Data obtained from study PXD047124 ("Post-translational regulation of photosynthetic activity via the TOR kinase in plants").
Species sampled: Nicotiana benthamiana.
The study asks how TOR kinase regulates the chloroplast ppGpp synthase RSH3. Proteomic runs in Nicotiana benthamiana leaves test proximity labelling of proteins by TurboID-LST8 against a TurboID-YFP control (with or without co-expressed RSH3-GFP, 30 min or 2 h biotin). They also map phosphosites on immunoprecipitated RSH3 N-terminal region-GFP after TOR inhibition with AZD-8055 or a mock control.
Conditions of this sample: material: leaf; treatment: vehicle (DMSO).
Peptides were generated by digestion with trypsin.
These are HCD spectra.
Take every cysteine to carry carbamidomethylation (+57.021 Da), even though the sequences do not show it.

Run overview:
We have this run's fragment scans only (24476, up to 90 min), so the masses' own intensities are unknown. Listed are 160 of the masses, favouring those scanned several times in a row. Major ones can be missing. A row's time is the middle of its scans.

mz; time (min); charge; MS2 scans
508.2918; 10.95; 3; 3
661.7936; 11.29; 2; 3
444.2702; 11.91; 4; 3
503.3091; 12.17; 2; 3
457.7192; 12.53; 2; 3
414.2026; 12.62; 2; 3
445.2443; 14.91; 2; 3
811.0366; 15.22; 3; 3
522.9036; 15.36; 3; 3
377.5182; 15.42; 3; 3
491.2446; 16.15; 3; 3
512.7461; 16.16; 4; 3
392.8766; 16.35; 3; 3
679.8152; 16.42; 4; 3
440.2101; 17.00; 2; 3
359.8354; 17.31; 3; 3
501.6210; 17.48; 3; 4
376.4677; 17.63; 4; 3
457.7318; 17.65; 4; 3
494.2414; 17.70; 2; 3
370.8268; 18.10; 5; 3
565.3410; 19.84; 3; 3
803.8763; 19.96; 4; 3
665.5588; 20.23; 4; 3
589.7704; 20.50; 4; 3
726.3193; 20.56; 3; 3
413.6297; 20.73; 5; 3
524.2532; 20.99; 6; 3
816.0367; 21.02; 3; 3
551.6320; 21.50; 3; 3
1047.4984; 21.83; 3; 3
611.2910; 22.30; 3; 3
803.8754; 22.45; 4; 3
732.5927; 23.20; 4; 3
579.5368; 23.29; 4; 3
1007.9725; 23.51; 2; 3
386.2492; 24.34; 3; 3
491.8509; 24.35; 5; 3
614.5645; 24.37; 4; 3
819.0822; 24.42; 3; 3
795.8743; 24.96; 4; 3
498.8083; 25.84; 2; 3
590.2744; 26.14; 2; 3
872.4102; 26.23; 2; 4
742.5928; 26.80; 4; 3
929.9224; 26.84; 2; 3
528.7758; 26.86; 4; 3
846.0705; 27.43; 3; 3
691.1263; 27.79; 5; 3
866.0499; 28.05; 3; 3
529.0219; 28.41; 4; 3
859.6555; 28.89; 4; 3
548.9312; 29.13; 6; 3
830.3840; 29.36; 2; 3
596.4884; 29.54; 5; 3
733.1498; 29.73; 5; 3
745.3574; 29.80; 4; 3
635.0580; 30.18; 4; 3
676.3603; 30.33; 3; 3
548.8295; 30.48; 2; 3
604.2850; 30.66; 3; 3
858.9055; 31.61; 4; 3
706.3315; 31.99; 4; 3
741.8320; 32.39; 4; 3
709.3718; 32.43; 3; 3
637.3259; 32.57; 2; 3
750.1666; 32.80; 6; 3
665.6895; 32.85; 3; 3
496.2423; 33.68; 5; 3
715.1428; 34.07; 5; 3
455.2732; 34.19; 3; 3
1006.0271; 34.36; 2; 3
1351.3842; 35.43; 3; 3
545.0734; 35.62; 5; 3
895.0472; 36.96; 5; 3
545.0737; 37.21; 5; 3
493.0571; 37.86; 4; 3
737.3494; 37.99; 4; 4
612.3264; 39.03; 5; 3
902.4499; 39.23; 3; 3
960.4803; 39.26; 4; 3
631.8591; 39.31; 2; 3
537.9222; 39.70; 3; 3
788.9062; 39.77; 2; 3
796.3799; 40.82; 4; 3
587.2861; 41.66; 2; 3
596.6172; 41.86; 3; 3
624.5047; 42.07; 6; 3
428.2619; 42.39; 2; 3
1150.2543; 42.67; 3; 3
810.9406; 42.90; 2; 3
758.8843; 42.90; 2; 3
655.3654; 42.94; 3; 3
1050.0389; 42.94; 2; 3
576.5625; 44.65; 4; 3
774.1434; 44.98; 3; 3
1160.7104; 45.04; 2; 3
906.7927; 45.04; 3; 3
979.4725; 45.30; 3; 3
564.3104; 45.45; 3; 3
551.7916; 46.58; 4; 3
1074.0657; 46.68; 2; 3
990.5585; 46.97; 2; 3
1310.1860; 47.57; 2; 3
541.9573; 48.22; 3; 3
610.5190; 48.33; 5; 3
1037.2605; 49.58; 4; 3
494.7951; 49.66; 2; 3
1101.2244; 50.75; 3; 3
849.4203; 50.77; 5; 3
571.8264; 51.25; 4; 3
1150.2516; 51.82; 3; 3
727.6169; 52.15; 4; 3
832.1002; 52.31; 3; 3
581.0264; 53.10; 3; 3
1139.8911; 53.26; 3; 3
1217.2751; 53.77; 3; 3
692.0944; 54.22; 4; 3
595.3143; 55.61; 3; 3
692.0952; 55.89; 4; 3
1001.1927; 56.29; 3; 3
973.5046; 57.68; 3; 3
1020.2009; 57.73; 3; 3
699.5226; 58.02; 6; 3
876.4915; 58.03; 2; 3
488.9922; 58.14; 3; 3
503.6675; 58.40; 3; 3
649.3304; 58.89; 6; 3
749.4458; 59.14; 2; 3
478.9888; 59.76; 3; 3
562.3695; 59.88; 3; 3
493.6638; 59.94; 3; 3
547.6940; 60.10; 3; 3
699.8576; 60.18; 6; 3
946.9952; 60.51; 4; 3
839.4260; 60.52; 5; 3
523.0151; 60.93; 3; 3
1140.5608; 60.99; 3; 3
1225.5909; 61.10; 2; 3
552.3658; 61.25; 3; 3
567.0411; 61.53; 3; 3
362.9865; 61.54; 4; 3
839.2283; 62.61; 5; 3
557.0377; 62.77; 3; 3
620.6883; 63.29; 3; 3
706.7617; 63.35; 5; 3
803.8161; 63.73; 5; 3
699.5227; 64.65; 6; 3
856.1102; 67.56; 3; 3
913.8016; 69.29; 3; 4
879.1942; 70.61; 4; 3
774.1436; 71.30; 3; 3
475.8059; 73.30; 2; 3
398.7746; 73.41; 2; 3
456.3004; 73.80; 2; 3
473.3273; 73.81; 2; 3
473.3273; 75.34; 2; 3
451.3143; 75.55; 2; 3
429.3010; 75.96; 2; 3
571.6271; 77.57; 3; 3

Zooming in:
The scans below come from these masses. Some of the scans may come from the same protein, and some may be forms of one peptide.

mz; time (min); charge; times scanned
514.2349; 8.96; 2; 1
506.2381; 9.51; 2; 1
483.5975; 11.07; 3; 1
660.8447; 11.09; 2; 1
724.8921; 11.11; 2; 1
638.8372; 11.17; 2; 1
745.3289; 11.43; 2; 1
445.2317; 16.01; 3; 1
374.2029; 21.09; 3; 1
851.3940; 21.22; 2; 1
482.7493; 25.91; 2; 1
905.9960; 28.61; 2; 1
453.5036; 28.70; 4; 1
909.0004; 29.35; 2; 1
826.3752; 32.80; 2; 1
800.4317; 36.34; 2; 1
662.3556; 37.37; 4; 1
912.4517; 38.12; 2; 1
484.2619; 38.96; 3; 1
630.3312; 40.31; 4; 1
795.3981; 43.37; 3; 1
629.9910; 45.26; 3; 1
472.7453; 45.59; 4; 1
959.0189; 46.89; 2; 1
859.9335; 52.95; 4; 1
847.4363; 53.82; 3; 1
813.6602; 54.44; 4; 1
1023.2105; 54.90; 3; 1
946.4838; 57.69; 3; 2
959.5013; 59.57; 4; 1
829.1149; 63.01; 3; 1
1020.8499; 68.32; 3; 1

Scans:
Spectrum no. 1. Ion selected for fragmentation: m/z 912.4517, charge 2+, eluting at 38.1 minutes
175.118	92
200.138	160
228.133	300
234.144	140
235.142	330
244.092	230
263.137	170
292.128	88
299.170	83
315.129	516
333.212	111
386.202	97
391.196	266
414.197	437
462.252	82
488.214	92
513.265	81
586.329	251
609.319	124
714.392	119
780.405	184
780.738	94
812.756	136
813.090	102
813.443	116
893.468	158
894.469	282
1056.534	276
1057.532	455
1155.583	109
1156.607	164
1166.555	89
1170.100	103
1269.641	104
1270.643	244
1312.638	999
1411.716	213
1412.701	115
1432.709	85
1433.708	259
Proposed peptides:
* YVQYNVYGNLFEVSK picked at isotope +1 [good, 85%]
* YVQYN[Deamidated]VYGNLFEVSK [speculative, 5%]
Source protein: Mitogen-activated protein kinase (LOC104218957, A0A1U7VSF3, Nicotiana sylvestris)
Assignments for the leading candidate: 234.144: y2+, 235.142: a2+, 263.137: b2+, 333.212: y3+, 391.196: b3+, 462.252: y4+, 609.319: y5+, 893.468: y8+, 894.469: y8+ 13C, 1056.534: y9+, 1057.532: y9+ 13C, 1269.641: y11+, 1270.643: y11+ 13C, 1432.709: y12+, 1433.708: y12+ 13C

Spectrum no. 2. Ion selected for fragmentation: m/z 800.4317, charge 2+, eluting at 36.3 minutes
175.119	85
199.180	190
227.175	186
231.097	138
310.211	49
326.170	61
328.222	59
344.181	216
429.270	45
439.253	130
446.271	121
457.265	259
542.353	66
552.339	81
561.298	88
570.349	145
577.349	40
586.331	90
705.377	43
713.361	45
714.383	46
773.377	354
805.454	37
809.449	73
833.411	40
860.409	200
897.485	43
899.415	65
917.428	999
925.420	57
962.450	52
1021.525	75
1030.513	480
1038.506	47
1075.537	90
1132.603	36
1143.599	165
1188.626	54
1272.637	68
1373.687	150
Proposed peptides:
* LITELLGSPDDASLR [firm, 99%]
Source protein: a variant or close relative of Mitogen-activated protein kinase (LOC104218957, A0A1U7VSF3, Nicotiana sylvestris)
Assignments: 175.119: y1+, 199.180: a2+, 227.175: b2+, 231.097: internal TE, 310.211: b3-H2O+, 326.170: internal ITE-H2O, 328.222: b3+, 344.181: internal ITE, 429.270: a4+, 439.253: b4-H2O+, 446.271: y4+, 457.265: b4+, 542.353: a5+, 552.339: b5-H2O+, 561.298: y5+, 570.349: b5+, 773.377: y7+, 860.409: y8+, 899.415: y9-H2O+, 917.428: y9+, 1030.513: y10+, 1143.599: y11+, 1272.637: y12+, 1373.687: y13+

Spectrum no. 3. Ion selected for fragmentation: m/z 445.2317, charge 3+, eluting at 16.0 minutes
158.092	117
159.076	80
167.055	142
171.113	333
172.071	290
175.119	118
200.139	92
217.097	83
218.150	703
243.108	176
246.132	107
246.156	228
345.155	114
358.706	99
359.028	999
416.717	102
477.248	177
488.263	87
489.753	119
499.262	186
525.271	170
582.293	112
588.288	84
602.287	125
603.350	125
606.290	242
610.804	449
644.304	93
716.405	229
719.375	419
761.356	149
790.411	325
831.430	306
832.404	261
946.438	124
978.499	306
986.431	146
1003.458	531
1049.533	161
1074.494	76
Proposed peptides:
* IGNAFDNRIDAK [firm, 99%]
Source protein: Mitogen-activated protein kinase (LOC104218957, A0A1U7VSF3, Nicotiana sylvestris)
Assignments: 171.113: b2+, 200.139: y2-H2O+, 218.150: y2+, 243.108: internal GNA, 358.706: y6++, 489.753: y8++, 499.262: internal DNRI, 525.271: y9++, 582.293: y10++, 602.287: y11-NH3++, 610.804: y11++, 716.405: y6+, 831.430: y7+, 978.499: y8+, 1049.533: y9+
Looks chimeric with: VALEACVK [z=2] - 477.248: y4+, 606.290: y5+, 644.304: b6+, 719.375: y6+, 790.411: y7+

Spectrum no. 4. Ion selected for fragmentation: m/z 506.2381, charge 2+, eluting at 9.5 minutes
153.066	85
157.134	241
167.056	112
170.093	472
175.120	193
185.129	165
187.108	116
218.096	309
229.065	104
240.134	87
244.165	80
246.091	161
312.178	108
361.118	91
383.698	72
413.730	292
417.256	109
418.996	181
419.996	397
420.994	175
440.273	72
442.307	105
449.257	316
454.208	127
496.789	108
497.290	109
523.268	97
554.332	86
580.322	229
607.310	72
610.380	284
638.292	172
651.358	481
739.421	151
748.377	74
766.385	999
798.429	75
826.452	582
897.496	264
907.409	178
Proposed peptides:
* NMDAYNRK [firm, 98%]
Source protein: HMG1/2-like protein (LOC104248870, A0A1U7YXR9, Nicotiana sylvestris)
Assignments: 218.096: a2+, 229.065: b2-NH3+, 246.091: b2+, 361.118: b3+, 383.698: y6++, 417.256: y3+, 580.322: y4+, 651.358: y5+, 748.377: y6-H2O+, 766.385: y6+

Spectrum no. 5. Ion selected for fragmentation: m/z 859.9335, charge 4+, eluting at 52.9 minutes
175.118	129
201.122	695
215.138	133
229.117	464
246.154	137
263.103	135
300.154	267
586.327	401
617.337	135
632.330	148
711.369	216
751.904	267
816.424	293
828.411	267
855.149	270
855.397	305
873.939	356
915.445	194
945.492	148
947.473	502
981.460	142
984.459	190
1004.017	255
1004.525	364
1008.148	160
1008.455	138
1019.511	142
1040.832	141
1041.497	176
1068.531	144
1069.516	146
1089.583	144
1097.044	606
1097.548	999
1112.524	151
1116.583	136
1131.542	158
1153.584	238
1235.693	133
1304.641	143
Proposed peptides:
* DLASAEQLSSQIGELFDEPQIYRIDHYLGK picked at isotope +1 [good, 90%]
Source protein: Glucose-6-phosphate 1-dehydrogenase (NbG6PDH-Cyto, F2Z9R1, Nicotiana benthamiana)
Assignments: 201.122: a2+, 229.117: b2+, 263.103: internal FD, 300.154: b3+, 617.337: y5+, 751.904: y12++, 816.424: y13++, 828.411: b8+, 873.939: y14++, 915.445: b9+, 947.473: y15++, 984.459: b10-H2O+, 1004.017: y16++, 1004.525: y16++ 13C, 1068.531: y17++, 1097.044: y18++, 1097.548: y18++ 13C, 1112.524: b11-H2O+, 1153.584: y19++, 1304.641: y22++

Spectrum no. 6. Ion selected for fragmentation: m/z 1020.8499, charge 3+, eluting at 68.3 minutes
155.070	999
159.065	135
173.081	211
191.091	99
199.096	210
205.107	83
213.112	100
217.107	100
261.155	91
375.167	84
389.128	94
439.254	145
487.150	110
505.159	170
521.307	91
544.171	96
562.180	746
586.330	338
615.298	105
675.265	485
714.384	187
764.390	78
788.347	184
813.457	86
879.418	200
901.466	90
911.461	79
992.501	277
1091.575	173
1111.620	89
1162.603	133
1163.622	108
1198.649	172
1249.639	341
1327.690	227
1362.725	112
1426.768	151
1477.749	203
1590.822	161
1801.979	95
Proposed peptides:
* [Acetyl]-MDSEGILLGMGNPLLDISAVIDQDFLNK [firm, 99%]
Source protein: a variant or close relative of Adenosine kinase (LOC104230519, A0A1U7X455, Nicotiana sylvestris)
Assignments: 261.155: y2+, 389.128: internal DSEG, 439.254: internal PLLD, 487.150: b4-H2O+, 505.159: b4+, 521.307: y4+, 544.171: b5-H2O+, 562.180: b5+, 675.265: b6+, 764.390: y6+, 788.347: b7+, 879.418: y7+, 992.501: y8+, 1091.575: y9+, 1162.603: y10+, 1249.639: y11+, 1362.725: y12+, 1477.749: y13+, 1590.822: y14+

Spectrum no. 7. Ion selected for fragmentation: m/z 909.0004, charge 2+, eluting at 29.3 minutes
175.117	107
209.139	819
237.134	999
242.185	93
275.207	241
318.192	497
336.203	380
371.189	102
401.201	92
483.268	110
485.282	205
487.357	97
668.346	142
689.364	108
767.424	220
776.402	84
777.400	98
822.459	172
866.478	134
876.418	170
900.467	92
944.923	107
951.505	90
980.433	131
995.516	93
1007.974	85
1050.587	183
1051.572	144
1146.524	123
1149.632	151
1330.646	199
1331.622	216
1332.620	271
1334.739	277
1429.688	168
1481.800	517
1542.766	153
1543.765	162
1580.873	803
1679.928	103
Proposed peptides:
* HVVFGQVVEGYDVIKK [firm, 99%]
Source protein: Peptidyl-prolyl cis-trans isomerase (LOC104236415, A0A1U7XG51, Nicotiana sylvestris)
Assignments: 209.139: a2+, 237.134: b2+, 242.185: internal IK, 275.207: y2+, 318.192: b3-H2O+, 336.203: b3+, 483.268: b4+, 487.357: y4+, 668.346: b6+, 767.424: b7+, 822.459: y7+, 866.478: b8+, 900.467: p-NH3++, 951.505: y8+, 995.516: b9+, 1050.587: y9+, 1149.632: y10+, 1330.646: b12+, 1334.739: y12+, 1429.688: b13+, 1481.800: y13+, 1542.766: b14+, 1543.765: b14+ 13C, 1580.873: y14+, 1679.928: y15+

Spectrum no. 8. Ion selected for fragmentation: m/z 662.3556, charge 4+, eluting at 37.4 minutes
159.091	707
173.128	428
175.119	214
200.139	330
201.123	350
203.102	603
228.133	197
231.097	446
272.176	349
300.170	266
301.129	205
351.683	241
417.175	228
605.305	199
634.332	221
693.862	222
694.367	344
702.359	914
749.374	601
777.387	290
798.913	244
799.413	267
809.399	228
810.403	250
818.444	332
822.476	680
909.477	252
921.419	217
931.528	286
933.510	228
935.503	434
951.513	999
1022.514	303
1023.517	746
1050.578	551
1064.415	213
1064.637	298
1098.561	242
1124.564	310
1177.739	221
Relative to scan 7, this peptide measures about 829.41 Da heavier. Shared peaks include scan 7's y7+, y8+ and y9+.
Proposed peptides:
* TEWLDGKHVVFGQVVEGYDVIKK [good, 90%]
Source protein: Peptidyl-prolyl cis-trans isomerase (LOC104236415, A0A1U7XG51, Nicotiana sylvestris)
Assignments: 159.091: imm W, 203.102: a2+, 231.097: b2+, 417.175: b3+, 749.374: b13++, 798.913: b14++, 799.413: b14++ 13C, 822.476: y7+, 933.510: y8-H2O+, 951.513: y8+, 1050.578: y9+

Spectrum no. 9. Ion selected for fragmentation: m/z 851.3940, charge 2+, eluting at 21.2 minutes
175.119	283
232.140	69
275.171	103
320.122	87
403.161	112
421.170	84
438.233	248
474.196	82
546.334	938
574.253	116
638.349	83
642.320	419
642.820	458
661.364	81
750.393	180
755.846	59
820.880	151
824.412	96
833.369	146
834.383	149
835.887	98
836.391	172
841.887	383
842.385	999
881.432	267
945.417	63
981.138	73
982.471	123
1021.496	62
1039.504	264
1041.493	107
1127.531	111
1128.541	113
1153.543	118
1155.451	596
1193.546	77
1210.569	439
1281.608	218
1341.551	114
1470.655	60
Proposed peptides:
* GDFTAGNGTGGESIYGAK [firm, 99%]
Source protein: Peptidyl-prolyl cis-trans isomerase (LOC104236415, A0A1U7XG51, Nicotiana sylvestris)
Assignments: 275.171: y3+, 320.122: b3+, 403.161: b4-H2O+, 421.170: b4+, 438.233: y4+, 474.196: b5-H2O+, 638.349: y6+, 824.412: y8+, 842.385: p-H2O++, 881.432: y9+, 1021.496: y11-H2O+, 1039.504: y11+, 1153.543: y12+, 1193.546: y13-NH3+, 1210.569: y13+, 1281.608: y14+

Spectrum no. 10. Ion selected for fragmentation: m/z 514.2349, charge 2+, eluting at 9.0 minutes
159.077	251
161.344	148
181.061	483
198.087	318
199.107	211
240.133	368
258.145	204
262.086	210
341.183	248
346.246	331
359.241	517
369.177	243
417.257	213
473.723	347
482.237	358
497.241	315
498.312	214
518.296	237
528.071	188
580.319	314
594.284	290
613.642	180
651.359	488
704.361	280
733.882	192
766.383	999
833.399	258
Compared with scan 4, this peptide measures about 15.99 Da heavier. Shared peaks include scan 4's y3+, y4+, y5+ and y6+. Shifted by that mass: that scan's b2+ to 262.086.
Proposed peptides:
* NM[Oxidation]DAYNRK [firm, 99%]
Source protein: HMG1/2-like protein (LOC104248870, A0A1U7YXR9, Nicotiana sylvestris)
Assignments: 198.087: b2-CH4SO+, 262.086: b2+, 417.257: y3+, 482.237: p-CH4SO++, 580.319: y4+, 651.359: y5+, 766.383: y6+

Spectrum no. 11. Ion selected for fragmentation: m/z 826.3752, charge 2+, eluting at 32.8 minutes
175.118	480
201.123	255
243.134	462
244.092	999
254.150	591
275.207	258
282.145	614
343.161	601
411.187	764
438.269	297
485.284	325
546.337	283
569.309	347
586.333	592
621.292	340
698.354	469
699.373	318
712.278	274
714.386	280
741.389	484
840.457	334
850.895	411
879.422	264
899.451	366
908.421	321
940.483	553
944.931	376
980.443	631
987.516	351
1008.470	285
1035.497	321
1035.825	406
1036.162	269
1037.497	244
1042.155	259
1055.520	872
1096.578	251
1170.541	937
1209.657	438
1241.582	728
Proposed peptides:
* [Gln->pyro-Glu]-QGLEADDLEEMYKK [good, 90%]
Source protein: 60S ribosomal protein L5-like (LOC104247372, A0A1U7YC46, Nicotiana sylvestris)
Assignments: 243.134: internal LE, 254.150: a3+, 275.207: y2+, 282.145: b3+, 411.187: b4+, 438.269: y3+, 569.309: y4+, 621.292: y10++, 698.354: y5+, 712.278: b7+, 940.483: y7+, 1037.497: y8-H2O+, 1055.520: y8+, 1170.541: y9+, 1241.582: y10+

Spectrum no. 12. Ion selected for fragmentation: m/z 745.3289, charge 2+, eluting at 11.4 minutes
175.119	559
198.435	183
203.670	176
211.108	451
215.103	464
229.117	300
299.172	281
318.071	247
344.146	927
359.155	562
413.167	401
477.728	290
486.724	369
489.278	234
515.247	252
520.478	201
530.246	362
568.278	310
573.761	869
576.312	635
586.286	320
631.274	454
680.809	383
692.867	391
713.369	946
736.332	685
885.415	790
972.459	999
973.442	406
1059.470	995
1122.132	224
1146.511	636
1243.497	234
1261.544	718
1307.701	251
Proposed peptides:
* [Acetyl]-SVDSSSGDHSSNIR [firm, 99%]
Source protein: Mitogen-activated protein kinase (LOC104214699, A0A1U7V3A6, Nicotiana sylvestris)
Assignments: 175.119: y1+, 211.108: b2-H2O+, 215.103: internal VD, 229.117: b2+, 344.146: b3+, 413.167: b4-H2O+, 477.728: y9-H2O++, 486.724: y9++, 489.278: y4+, 530.246: y10++, 573.761: y11++, 576.312: y5+, 631.274: y12++, 680.809: y13++, 713.369: y6+, 736.332: p-H2O++, 885.415: y8+, 972.459: y9+, 1059.470: y10+, 1146.511: y11+, 1261.544: y12+

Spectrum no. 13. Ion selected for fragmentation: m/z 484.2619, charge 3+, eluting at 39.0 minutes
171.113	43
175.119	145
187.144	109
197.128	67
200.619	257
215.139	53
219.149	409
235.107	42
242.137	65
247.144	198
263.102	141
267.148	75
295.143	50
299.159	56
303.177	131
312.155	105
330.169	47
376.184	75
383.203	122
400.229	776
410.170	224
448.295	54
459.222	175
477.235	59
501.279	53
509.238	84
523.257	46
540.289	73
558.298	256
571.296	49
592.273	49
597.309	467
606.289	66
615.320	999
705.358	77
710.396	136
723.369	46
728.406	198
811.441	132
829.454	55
Proposed peptides:
* VFFDLTIGGTPAGR [firm, 99%]
Source protein: Peptidyl-prolyl cis-trans isomerase (LOC104236415, A0A1U7XG51, Nicotiana sylvestris)
Assignments: 171.113: internal IG, 175.119: y1+, 187.144: internal LT-CO, 197.128: internal LT-H2O, 200.619: y4++, 215.139: internal LT, 219.149: a2+, 235.107: internal FD-CO, 242.137: y5-H2O++, 247.144: b2+, 263.102: internal FD, 267.148: internal FF-CO, 295.143: internal FF, 299.159: y7-H2O++, 303.177: y3+, 376.184: internal FDL, 383.203: y4-NH3+, 400.229: y4+, 410.170: internal FFD, 477.235: internal FDLT, 501.279: y5+, 509.238: b4+, 523.257: internal FFDL, 540.289: y6-H2O+, 558.298: y6+, 597.309: y7-H2O+, 615.320: y7+, 705.358: b6-H2O+, 710.396: y8-H2O+, 723.369: b6+, 728.406: y8+, 811.441: y9-H2O+, 829.454: y9+

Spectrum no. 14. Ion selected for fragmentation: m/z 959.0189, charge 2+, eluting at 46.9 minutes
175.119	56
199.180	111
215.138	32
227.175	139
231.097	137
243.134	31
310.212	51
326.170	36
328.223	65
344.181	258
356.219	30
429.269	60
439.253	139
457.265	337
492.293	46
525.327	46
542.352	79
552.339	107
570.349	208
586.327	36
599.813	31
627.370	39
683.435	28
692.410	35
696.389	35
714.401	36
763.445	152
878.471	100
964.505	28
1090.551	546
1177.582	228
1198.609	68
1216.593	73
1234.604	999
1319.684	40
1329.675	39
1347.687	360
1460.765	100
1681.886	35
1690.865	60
Proposed peptides:
* LITELIGSPDDASLGFLR [tentative, 50%]
* IITELIGSPDDASLGFLR [tentative, 50%]
Source protein: Mitogen-activated protein kinase (LOC104218957, A0A1U7VSF3, Nicotiana sylvestris)
Assignments for the leading candidate: 175.119: y1+, 199.180: a2+, 215.138: internal IT, 227.175: b2+, 231.097: internal TE, 243.134: internal EL, 310.212: b3-H2O+, 326.170: internal ITE-H2O, 328.223: b3+, 344.181: internal ITE, 356.219: internal ELI, 429.269: a4+, 439.253: b4-H2O+, 457.265: b4+, 492.293: y4+, 542.352: a5+, 552.339: b5-H2O+, 570.349: b5+, 683.435: b6+, 692.410: y6+, 763.445: y7+, 878.471: y8+, 1090.551: y10+, 1177.582: y11+, 1216.593: y12-H2O+, 1234.604: y12+, 1329.675: y13-H2O+, 1347.687: y13+, 1460.765: y14+, 1690.865: y16+

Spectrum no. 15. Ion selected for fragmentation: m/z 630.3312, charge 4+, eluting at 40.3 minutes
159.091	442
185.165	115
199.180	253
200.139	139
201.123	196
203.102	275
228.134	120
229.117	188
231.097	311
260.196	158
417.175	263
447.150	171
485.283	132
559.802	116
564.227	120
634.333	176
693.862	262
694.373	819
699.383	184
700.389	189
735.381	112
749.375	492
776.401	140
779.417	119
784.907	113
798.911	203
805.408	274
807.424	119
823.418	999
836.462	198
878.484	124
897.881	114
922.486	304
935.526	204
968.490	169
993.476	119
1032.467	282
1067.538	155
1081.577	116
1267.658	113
Against scan 8, this peptide measures about 128.10 Da lighter. The peaks in common include scan 8's b2+, b3+, b13++ and b14++. Moved by the same mass: scan 8's y7+ to 694.373 (y6+ here), y8+ to 823.418 (y7+ here), y9+ to 922.486 (y8+ here).
Proposed peptides:
* TEWLDGKHVVFGQVVEGYDVIK [good, 90%]
Source protein: Peptidyl-prolyl cis-trans isomerase (LOC104236415, A0A1U7XG51, Nicotiana sylvestris)
Assignments: 159.091: imm W, 200.139: internal QV-CO, 201.123: internal LD-CO, 203.102: a2+, 228.134: internal QV, 229.117: internal LD, 231.097: b2+, 260.196: y2+, 417.175: b3+, 694.373: y6+, 749.375: b13++, 798.911: b14++, 805.408: y7-H2O+, 823.418: y7+, 922.486: y8+

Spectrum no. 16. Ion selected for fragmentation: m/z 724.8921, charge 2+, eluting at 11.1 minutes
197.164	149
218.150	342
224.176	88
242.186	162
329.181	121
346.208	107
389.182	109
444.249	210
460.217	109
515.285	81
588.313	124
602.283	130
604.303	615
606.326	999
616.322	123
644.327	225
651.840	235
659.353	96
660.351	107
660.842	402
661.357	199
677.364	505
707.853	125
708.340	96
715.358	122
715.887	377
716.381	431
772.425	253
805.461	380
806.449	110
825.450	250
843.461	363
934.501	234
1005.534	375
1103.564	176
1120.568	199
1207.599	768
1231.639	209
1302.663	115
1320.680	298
Proposed peptides:
* KLSDAEKAPYQAK [firm, 99%]
Source protein: HMG1/2-like protein (LOC104248870, A0A1U7YXR9, Nicotiana sylvestris)
Assignments: 218.150: y2+, 224.176: b2-H2O+, 242.186: b2+, 329.181: y3-NH3+, 346.208: y3+, 389.182: internal PYQ, 444.249: b4+, 460.217: internal APYQ, 515.285: b5+, 604.303: y11++, 606.326: y5+, 616.322: b11++, 644.327: b6+, 651.840: b12++, 660.842: y12++, 677.364: y6+, 715.887: p-H2O++, 716.381: p-NH3++, 772.425: b7+, 805.461: y7+, 825.450: b8-H2O+, 843.461: b8+, 934.501: y8+, 1005.534: y9+, 1103.564: b10+, 1120.568: y10+, 1207.599: y11+, 1231.639: b11+, 1302.663: b12+, 1320.680: y12+

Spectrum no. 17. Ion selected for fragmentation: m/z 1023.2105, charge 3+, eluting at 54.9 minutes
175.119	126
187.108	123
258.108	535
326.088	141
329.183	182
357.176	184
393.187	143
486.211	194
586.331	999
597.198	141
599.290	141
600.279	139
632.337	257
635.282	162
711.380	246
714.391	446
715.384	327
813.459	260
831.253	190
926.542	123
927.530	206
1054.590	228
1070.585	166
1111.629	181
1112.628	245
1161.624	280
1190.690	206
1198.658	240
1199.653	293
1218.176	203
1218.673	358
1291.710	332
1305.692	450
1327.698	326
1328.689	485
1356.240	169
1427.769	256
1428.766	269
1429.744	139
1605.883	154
Proposed peptides:
* AADVEFLNTFQLLTAKPVVYLVNMNEK [good, 90%]
Source protein: Obg-like ATPase 1 (LOC104248933, A0A1U7YXY2, Nicotiana sylvestris)
Assignments: 258.108: b3+, 329.183: a4+, 357.176: b4+, 486.211: b5+, 635.282: y5+, 1161.624: y20++, 1218.176: y21++, 1218.673: y21++ 13C, 1291.710: y22++, 1305.692: y11+, 1356.240: y23++, 1605.883: y14+

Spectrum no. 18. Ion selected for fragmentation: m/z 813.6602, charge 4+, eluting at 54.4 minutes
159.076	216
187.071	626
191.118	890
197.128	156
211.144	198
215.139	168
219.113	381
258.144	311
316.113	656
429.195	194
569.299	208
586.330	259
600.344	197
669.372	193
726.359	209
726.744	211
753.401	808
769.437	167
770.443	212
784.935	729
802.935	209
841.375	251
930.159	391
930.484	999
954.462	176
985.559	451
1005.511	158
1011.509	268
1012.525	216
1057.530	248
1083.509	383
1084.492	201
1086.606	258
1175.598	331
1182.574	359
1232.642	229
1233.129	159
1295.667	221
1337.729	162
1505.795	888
Proposed peptides:
* AFEDPDIIHVDDTVDPVRDLEIISEELR picked at isotope +1 [tentative, 50%]
* anything else [tentative, 50%]
Source protein: Obg-like ATPase 1 (LOC104248933, A0A1U7YXY2, Nicotiana sylvestris), if the peptide is right
Assignments: 191.118: a2+, 219.113: b2+, 784.935: y13++, 930.159: y24+++, 1011.509: y26+++, 1057.530: y18++, 1175.598: y20++

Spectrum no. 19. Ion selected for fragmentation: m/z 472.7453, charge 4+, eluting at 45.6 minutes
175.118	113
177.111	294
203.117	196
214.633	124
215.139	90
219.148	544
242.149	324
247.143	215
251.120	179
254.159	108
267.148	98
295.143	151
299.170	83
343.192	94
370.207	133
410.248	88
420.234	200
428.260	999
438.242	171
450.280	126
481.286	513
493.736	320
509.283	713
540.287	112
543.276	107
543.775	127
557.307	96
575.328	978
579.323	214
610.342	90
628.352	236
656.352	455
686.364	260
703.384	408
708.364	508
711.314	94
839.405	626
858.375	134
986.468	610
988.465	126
Proposed peptides:
* RPPSAFFVFMEEFRK [firm, 99%]
Source protein: HMG1/2-like protein (LOC104248870, A0A1U7YXR9, Nicotiana sylvestris)
Assignments: 254.159: b2+, 410.248: a4+, 420.234: b4-H2O+, 438.242: b4+, 450.280: y3+, 481.286: a5+, 493.736: y7++, 509.283: b5+, 543.276: y8++, 543.775: y8++ 13C, 579.323: y4+, 628.352: a6+, 656.352: b6+, 708.364: y5+, 839.405: y6+, 986.468: y7+

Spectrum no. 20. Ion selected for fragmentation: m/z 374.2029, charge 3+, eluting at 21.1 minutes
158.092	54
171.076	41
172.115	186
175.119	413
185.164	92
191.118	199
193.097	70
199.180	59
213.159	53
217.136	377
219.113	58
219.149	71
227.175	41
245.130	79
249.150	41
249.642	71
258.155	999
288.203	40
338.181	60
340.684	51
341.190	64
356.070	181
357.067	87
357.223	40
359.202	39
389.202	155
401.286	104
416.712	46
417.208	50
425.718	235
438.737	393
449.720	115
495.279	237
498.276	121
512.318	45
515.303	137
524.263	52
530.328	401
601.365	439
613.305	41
Proposed peptides:
* MLVFDPSRR [firm, 99%]
Source protein: Mitogen-activated protein kinase (LOC104218957, A0A1U7VSF3, Nicotiana sylvestris)
Assignments: 158.092: y1-NH3+, 175.119: y1+, 185.164: internal LV-CO, 213.159: internal LV, 217.136: a2+, 245.130: b2+, 249.150: y4-H2O++, 249.642: y4-NH3++, 258.155: y4++, 341.190: internal PSR, 389.202: y6++, 438.737: y7++, 495.279: y8++, 498.276: y4-NH3+, 515.303: y4+, 613.305: y5-NH3+

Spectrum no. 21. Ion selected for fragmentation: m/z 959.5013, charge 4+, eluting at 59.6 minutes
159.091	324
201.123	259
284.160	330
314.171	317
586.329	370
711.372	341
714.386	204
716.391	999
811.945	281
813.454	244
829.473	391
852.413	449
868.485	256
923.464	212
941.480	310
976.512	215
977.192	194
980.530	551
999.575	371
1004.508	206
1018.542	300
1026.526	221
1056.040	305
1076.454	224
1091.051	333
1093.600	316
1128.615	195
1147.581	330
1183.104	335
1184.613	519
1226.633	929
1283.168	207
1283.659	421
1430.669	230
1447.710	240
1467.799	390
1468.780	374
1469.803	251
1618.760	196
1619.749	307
Proposed peptides: none found

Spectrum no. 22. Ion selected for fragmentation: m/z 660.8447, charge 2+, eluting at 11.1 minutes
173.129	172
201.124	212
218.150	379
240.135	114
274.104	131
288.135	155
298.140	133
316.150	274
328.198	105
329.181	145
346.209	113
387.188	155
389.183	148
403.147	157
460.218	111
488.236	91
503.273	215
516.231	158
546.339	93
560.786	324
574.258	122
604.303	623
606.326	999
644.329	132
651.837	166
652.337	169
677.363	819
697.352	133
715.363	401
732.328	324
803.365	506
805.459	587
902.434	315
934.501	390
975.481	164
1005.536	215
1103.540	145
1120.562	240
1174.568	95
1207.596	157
Compared with scan 16, this peptide measures about 128.09 Da lighter. The peaks in common include scan 16's y5+, y6+, y7+, y8+, y9+, y10+, y11+ and y11++. Moved by the same mass: scan 16's b4+ to 316.150 (b3+ here), b5+ to 387.188 (b4+ here), b6+ to 516.231 (b5+ here), b7+ to 644.329 (b6+ here), b8+ to 715.363 (b7+ here).
Proposed peptides:
* LSDAEKAPYQAK [firm, 99%]
Source protein: HMG1/2-like protein (LOC104248870, A0A1U7YXR9, Nicotiana sylvestris)
Assignments: 173.129: a2+, 201.124: b2+, 218.150: y2+, 274.104: internal SDA, 298.140: b3-H2O+, 316.150: b3+, 328.198: y3-H2O+, 329.181: y3-NH3+, 346.209: y3+, 387.188: b4+, 389.183: internal PYQ, 403.147: internal SDAE, 460.218: internal APYQ, 488.236: a5+, 503.273: y9++, 516.231: b5+, 560.786: y10++, 604.303: y11++, 606.326: y5+, 644.329: b6+, 651.837: p-H2O++, 652.337: p-NH3++, 677.363: y6+, 697.352: b7-H2O+, 715.363: b7+, 805.459: y7+, 934.501: y8+, 975.481: b9+, 1005.536: y9+, 1103.540: b10+, 1120.562: y10+, 1174.568: b11+, 1207.596: y11+

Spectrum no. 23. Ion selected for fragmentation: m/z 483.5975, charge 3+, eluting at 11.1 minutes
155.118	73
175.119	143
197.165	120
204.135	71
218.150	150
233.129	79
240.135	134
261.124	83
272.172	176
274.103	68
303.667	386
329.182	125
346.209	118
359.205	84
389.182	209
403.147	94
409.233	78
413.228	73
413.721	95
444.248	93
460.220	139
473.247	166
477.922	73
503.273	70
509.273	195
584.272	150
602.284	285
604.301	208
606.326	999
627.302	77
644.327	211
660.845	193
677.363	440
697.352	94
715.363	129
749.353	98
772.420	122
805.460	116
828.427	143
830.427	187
Same neutral mass as scan 16, at another charge and at about the same time. The peaks in common include scan 16's b7+, y2+, y3+, y5+, y6+, y7+, y11++ and y12++.
Proposed peptides:
* KLSDAEKAPYQAK [firm, 99%]
Source protein: HMG1/2-like protein (LOC104248870, A0A1U7YXR9, Nicotiana sylvestris)
Assignments: 218.150: y2+, 233.129: internal PY-CO, 261.124: internal PY, 274.103: internal SDA, 303.667: y5++, 329.182: y3-NH3+, 346.209: y3+, 389.182: internal PYQ, 403.147: internal SDAE, 413.228: b8-H2O++, 413.721: b8-NH3++, 444.248: b4+, 460.220: internal APYQ, 477.922: p-NH3+++, 503.273: y9++, 509.273: y4+, 604.301: y11++, 606.326: y5+, 627.302: b6-NH3+, 644.327: b6+, 660.845: y12++, 677.363: y6+, 772.420: b7+, 805.460: y7+

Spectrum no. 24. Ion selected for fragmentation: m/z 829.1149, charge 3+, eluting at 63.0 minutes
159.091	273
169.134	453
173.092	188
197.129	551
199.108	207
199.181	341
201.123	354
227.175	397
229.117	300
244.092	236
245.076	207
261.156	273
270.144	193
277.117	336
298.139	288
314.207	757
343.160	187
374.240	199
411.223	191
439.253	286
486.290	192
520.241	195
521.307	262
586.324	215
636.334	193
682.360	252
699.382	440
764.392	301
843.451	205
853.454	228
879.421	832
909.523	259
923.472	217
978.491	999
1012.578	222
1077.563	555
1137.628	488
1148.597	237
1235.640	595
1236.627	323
Proposed peptides:
* ILLGMGNPLLDISAVVDQDFLNK [firm, 99%]
Source protein: a variant or close relative of Adenosine kinase (LOC104230519, A0A1U7X455, Nicotiana sylvestris)
Assignments: 199.181: a2+, 201.123: internal IS, 227.175: b2+, 229.117: internal LD, 244.092: internal DQ, 261.156: y2+, 343.160: internal VDQ, 374.240: y3+, 439.253: internal PLLD, 521.307: y4+, 636.334: y5+, 682.360: b7-NH3+, 699.382: b7+, 764.392: y6+, 879.421: y7+, 909.523: b9+, 978.491: y8+, 1077.563: y9+, 1137.628: b11+, 1148.597: y10+, 1235.640: y11+

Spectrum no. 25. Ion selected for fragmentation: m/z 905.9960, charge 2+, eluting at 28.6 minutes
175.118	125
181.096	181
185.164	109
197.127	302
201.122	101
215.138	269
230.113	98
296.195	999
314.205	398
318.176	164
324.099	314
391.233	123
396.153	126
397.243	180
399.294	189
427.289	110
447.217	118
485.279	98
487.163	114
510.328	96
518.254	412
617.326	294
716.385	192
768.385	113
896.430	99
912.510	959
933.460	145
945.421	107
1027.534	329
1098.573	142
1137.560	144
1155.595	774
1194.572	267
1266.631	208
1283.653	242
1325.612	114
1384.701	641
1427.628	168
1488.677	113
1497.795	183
Proposed peptides:
* ITVITQGADPVVVAENGK [firm, 99%]
Source protein: a variant or close relative of Adenosine kinase (LOC104230519, A0A1U7X455, Nicotiana sylvestris)
Assignments: 197.127: b2-H2O+, 201.122: internal TV, 215.138: b2+, 230.113: internal TQ, 296.195: b3-H2O+, 314.205: b3+, 318.176: y3+, 399.294: a4+, 427.289: b4+, 447.217: y4+, 510.328: b5-H2O+, 518.254: y5+, 617.326: y6+, 716.385: y7+, 912.510: y9+, 1027.534: y10+, 1098.573: y11+, 1155.595: y12+, 1266.631: y13-NH3+, 1283.653: y13+, 1384.701: y14+, 1497.795: y15+

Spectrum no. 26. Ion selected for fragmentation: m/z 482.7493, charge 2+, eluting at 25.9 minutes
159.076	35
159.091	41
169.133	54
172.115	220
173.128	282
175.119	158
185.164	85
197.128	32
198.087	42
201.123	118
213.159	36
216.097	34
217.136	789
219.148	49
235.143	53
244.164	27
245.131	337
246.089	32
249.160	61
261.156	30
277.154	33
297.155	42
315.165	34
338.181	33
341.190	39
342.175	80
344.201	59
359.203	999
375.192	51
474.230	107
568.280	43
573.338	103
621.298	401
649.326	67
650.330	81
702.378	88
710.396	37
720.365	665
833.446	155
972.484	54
Relative to scan 20, this peptide measures about 156.10 Da lighter. Recurring here: that scan's b2+ and y1+. Shifted by that mass: scan 20's y4+ to 359.203 (y3+ here).
Proposed peptides:
* MLVFDPSR [firm, 99%]
Source protein: Mitogen-activated protein kinase (LOC104218957, A0A1U7VSF3, Nicotiana sylvestris)
Assignments: 175.119: y1+, 185.164: internal LV-CO, 213.159: internal LV, 217.136: a2+, 245.131: b2+, 341.190: y3-H2O+, 342.175: y3-NH3+, 344.201: b3+, 359.203: y3+, 474.230: y4+, 621.298: y5+, 720.365: y6+, 833.446: y7+
Looks chimeric with: TVLYDFHVVNGGK [z=3] - 201.123: b2+, 261.156: y3+, 573.338: y6+, 710.396: y7+, 972.484: y9+

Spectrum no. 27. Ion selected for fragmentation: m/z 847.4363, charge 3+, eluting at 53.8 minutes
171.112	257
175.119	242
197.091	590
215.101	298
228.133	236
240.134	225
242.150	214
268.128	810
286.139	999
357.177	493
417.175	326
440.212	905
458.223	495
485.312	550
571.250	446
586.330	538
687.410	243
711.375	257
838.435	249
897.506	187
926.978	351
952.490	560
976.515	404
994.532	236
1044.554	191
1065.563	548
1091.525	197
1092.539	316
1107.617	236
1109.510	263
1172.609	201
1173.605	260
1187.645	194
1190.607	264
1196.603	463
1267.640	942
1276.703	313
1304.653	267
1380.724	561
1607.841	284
Proposed peptides:
* [Acetyl]-ATAATMVSSAGGLLAMLNESHPQLK [firm, 99%]
Source protein: 26S proteasome non-ATPase regulatory subunit 1 homolog (LOC104216223, A0A1U7VI00, Nicotiana sylvestris)
Assignments: 171.112: internal GL, 197.091: b2-H2O+, 215.101: b2+, 228.133: internal LN, 242.150: internal QL, 268.128: b3-H2O+, 286.139: b3+, 357.177: b4+, 440.212: b5-H2O+, 458.223: b5+, 485.312: y4+, 571.250: b6-H2O+, 838.435: y7+, 926.978: y18++, 952.490: y8+, 976.515: y19++, 1065.563: y9+, 1196.603: y10+, 1267.640: y11+, 1380.724: y12+, 1607.841: y15+

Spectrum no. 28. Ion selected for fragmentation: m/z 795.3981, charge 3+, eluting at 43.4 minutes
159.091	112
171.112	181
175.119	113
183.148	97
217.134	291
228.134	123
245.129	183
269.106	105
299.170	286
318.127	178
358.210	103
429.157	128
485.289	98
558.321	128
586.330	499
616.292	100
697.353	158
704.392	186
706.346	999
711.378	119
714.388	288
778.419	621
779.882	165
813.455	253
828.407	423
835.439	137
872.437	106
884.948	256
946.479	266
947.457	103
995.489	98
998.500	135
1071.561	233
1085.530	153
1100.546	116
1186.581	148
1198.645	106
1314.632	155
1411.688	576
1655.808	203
Proposed peptides:
* VAQWMLPFPGATSYMGSIGKDK [firm, 99%]
Source protein: a variant or close relative of Adenosine kinase (LOC104230519, A0A1U7X455, Nicotiana sylvestris)
Assignments: 159.091: imm W, 171.112: b2+, 217.134: internal PF-CO, 245.129: internal PF, 299.170: b3+, 318.127: internal WM, 358.210: internal LPF, 616.292: b5+, 704.392: y7+, 706.346: y14++, 779.882: y15++, 828.407: y16++, 835.439: y8+, 884.948: y17++, 998.500: y9+, 1085.530: y10+, 1186.581: y11+, 1314.632: y13+, 1411.688: y14+, 1655.808: y16+

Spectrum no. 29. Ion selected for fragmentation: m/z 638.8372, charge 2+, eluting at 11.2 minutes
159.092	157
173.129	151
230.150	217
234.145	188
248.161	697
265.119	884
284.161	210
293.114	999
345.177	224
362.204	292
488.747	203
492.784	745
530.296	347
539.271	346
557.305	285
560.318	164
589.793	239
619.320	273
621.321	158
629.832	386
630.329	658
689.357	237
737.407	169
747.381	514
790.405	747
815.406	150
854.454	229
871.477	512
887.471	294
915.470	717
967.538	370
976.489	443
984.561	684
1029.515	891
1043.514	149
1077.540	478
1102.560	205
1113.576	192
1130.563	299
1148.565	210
Proposed peptides:
* YELGRQPANTK [firm, 99%]
Source protein: 40S ribosomal protein S8 (LOC104231794, A0A1U7WX54, Nicotiana sylvestris)
Assignments: 230.150: y2-H2O+, 248.161: y2+, 265.119: a2+, 293.114: b2+, 345.177: y3-NH3+, 362.204: y3+, 492.784: y9++, 530.296: y5+, 557.305: y10++, 619.320: b5+, 629.832: p-H2O++, 630.329: p-NH3++, 747.381: b6+, 854.454: y8-NH3+, 871.477: y8+, 887.471: a8+, 915.470: b8+, 967.538: y9-NH3+, 984.561: y9+, 1029.515: b9+, 1102.560: a10+, 1130.563: b10+

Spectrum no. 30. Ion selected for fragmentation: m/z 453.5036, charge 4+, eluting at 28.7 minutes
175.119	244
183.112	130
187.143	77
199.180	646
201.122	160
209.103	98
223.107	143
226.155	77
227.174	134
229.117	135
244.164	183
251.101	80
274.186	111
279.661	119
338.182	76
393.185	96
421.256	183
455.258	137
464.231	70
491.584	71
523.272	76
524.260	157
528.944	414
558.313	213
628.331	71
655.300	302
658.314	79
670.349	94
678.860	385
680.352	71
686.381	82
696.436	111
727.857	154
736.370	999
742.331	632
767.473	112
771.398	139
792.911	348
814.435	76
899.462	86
Proposed peptides:
* LILDTIRGDQQHFVR [firm, 99%]
Source protein: Glucose-6-phosphate 1-dehydrogenase (NbG6PDH-Cyto, F2Z9R1, Nicotiana benthamiana)
Assignments: 175.119: y1+, 199.180: a2+, 201.122: internal LD-CO, 227.174: b2+, 229.117: internal LD, 274.186: y2+, 279.661: y4++, 421.256: y3+, 528.944: y13+++, 558.313: y4+, 628.331: y10++, 670.349: y11-NH3++, 678.860: y11++, 686.381: y5+, 727.857: y12-NH3++, 736.370: y12++, 792.911: y13++, 814.435: y6+

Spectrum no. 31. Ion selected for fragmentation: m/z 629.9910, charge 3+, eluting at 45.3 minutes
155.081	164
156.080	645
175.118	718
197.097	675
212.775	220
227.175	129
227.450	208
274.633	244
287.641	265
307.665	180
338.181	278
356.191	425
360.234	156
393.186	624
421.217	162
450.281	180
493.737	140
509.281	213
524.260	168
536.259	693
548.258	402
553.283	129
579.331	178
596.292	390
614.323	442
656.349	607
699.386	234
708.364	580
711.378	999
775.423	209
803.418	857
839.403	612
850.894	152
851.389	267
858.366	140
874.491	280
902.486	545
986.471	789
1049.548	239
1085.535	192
The same neutral mass as scan 19, in a different charge state and at about the same time. The peaks in common include scan 19's b5+, b6+, y3+, y5+, y6+, y7+ and y7++.
Proposed peptides:
* RPPSAFFVFMEEFRK [firm, 99%]
Source protein: HMG1/2-like protein (LOC104248870, A0A1U7YXR9, Nicotiana sylvestris)
Assignments: 421.217: b4-NH3+, 450.281: y3+, 493.737: y7++, 509.281: b5+, 656.349: b6+, 708.364: y5+, 775.423: a7+, 803.418: b7+, 839.403: y6+, 874.491: a8+, 902.486: b8+, 986.471: y7+, 1049.548: b9+, 1085.535: y8+

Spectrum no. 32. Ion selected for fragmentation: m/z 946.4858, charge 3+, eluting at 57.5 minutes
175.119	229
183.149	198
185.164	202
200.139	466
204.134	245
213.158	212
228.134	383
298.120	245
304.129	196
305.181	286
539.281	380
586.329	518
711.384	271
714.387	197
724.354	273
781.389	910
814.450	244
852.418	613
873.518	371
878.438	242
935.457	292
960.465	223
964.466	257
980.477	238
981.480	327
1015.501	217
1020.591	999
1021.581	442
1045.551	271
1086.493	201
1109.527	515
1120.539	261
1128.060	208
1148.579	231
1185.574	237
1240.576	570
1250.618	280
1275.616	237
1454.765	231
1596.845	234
Proposed peptides:
* LRVLYEVFPMSFLMEQAGGQSFTGK picked at isotope +2 [good, 90%]
Source protein: Fructose-1,6-bisphosphatase, cytosolic (LOC104222116, A0A1U7WBK6, Nicotiana sylvestris)
Assignments: 185.164: internal VL-CO, 204.134: y2+, 213.158: internal VL, 305.181: y3+, 539.281: y5+, 724.354: y7+, 781.389: y8+, 852.418: y9+, 873.518: b7+, 980.477: y10+, 981.480: y10+ 13C, 1020.591: b8+, 1109.527: y11+

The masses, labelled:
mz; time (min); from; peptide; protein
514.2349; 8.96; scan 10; NM[Oxidation]DAYNRK; HMG1/2-like protein (A0A1U7YXR9)
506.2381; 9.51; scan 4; NMDAYNRK; HMG1/2-like protein (A0A1U7YXR9)
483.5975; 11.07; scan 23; KLSDAEKAPYQAK; HMG1/2-like protein (A0A1U7YXR9)
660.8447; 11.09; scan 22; LSDAEKAPYQAK; HMG1/2-like protein (A0A1U7YXR9)
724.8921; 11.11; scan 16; KLSDAEKAPYQAK; HMG1/2-like protein (A0A1U7YXR9)
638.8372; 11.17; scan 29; YELGRQPANTK; 40S ribosomal protein S8 (A0A1U7WX54)
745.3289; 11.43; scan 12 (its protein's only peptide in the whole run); [Acetyl]-SVDSSSGDHSSNIR; Mitogen-activated protein kinase (A0A1U7V3A6) (rests on one peptide)
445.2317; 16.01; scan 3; IGNAFDNRIDAK; Mitogen-activated protein kinase (A0A1U7VSF3)
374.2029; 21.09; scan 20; MLVFDPSRR; Mitogen-activated protein kinase (A0A1U7VSF3)
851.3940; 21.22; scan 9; GDFTAGNGTGGESIYGAK; Peptidyl-prolyl cis-trans isomerase (A0A1U7XG51)
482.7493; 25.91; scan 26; MLVFDPSR; Mitogen-activated protein kinase (A0A1U7VSF3)
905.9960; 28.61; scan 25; ITVITQGADPVVVAENGK; a variant or close relative of Adenosine kinase (A0A1U7X455)
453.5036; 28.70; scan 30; LILDTIRGDQQHFVR; NbG6PDH-Cyto
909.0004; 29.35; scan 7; HVVFGQVVEGYDVIKK; Peptidyl-prolyl cis-trans isomerase (A0A1U7XG51)
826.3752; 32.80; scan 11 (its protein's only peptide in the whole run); [Gln->pyro-Glu]-QGLEADDLEEMYKK; 60S ribosomal protein L5-like (A0A1U7YC46) (rests on one peptide)
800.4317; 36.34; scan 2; LITELLGSPDDASLR; a variant or close relative of Mitogen-activated protein kinase (A0A1U7VSF3)
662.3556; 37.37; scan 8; TEWLDGKHVVFGQVVEGYDVIKK; Peptidyl-prolyl cis-trans isomerase (A0A1U7XG51)
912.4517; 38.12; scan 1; YVQYNVYGNLFEVSK picked at isotope +1 (modification uncertain); Mitogen-activated protein kinase (A0A1U7VSF3)
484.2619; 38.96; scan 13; VFFDLTIGGTPAGR; Peptidyl-prolyl cis-trans isomerase (A0A1U7XG51)
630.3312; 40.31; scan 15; TEWLDGKHVVFGQVVEGYDVIK; Peptidyl-prolyl cis-trans isomerase (A0A1U7XG51)
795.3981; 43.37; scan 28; VAQWMLPFPGATSYMGSIGKDK; a variant or close relative of Adenosine kinase (A0A1U7X455)
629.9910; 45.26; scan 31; RPPSAFFVFMEEFRK; HMG1/2-like protein (A0A1U7YXR9)
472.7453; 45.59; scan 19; RPPSAFFVFMEEFRK; HMG1/2-like protein (A0A1U7YXR9)
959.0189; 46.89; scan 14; LITELIGSPDDASLGFLR (I or L uncertain); Mitogen-activated protein kinase (A0A1U7VSF3)
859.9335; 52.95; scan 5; DLASAEQLSSQIGELFDEPQIYRIDHYLGK picked at isotope +1; NbG6PDH-Cyto
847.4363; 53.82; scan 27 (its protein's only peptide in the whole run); [Acetyl]-ATAATMVSSAGGLLAMLNESHPQLK; 26S proteasome non-ATPase regulatory subunit 1 homolog (A0A1U7VI00) (rests on one peptide)
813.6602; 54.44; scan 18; AFEDPDIIHVDDTVDPVRDLEIISEELR picked at isotope +1 (uncertain); Obg-like ATPase 1 (A0A1U7YXY2), if the peptide is right
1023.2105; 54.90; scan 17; AADVEFLNTFQLLTAKPVVYLVNMNEK; Obg-like ATPase 1 (A0A1U7YXY2)
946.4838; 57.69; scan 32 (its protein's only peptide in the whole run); LRVLYEVFPMSFLMEQAGGQSFTGK picked at isotope +2; Fructose-1,6-bisphosphatase, cytosolic (A0A1U7WBK6) (rests on one peptide)
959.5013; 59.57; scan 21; no label; -
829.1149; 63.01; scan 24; ILLGMGNPLLDISAVVDQDFLNK; a variant or close relative of Adenosine kinase (A0A1U7X455)
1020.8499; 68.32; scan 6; [Acetyl]-MDSEGILLGMGNPLLDISAVIDQDFLNK; a variant or close relative of Adenosine kinase (A0A1U7X455)

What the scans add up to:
- Scans 1, 2, 3, 14, 20 and 26: 6 peptides of Mitogen-activated protein kinase (LOC104218957, A0A1U7VSF3, Nicotiana sylvestris) or of its close relatives.
- Scans 4, 10, 16, 19, 22, 23 and 31: 4 peptides of HMG1/2-like protein (LOC104248870, A0A1U7YXR9, Nicotiana sylvestris). These scans cover residues 38-52, 77-89 and 100-107 of its 141 residues.
- Scans 5 and 30: 2 peptides of Glucose-6-phosphate 1-dehydrogenase (NbG6PDH-Cyto, F2Z9R1, Nicotiana benthamiana). These scans cover residues 183-212 and 437-451 of its 511 residues.
- Scans 6, 24, 25 and 28: 4 peptides of Adenosine kinase (LOC104230519, A0A1U7X455, Nicotiana sylvestris) or of its close relatives.
- Scans 7, 8, 9, 13 and 15: 5 peptides of Peptidyl-prolyl cis-trans isomerase (LOC104236415, A0A1U7XG51, Nicotiana sylvestris). These scans cover residues 6-19, 72-89 and 126-148 of its 172 residues.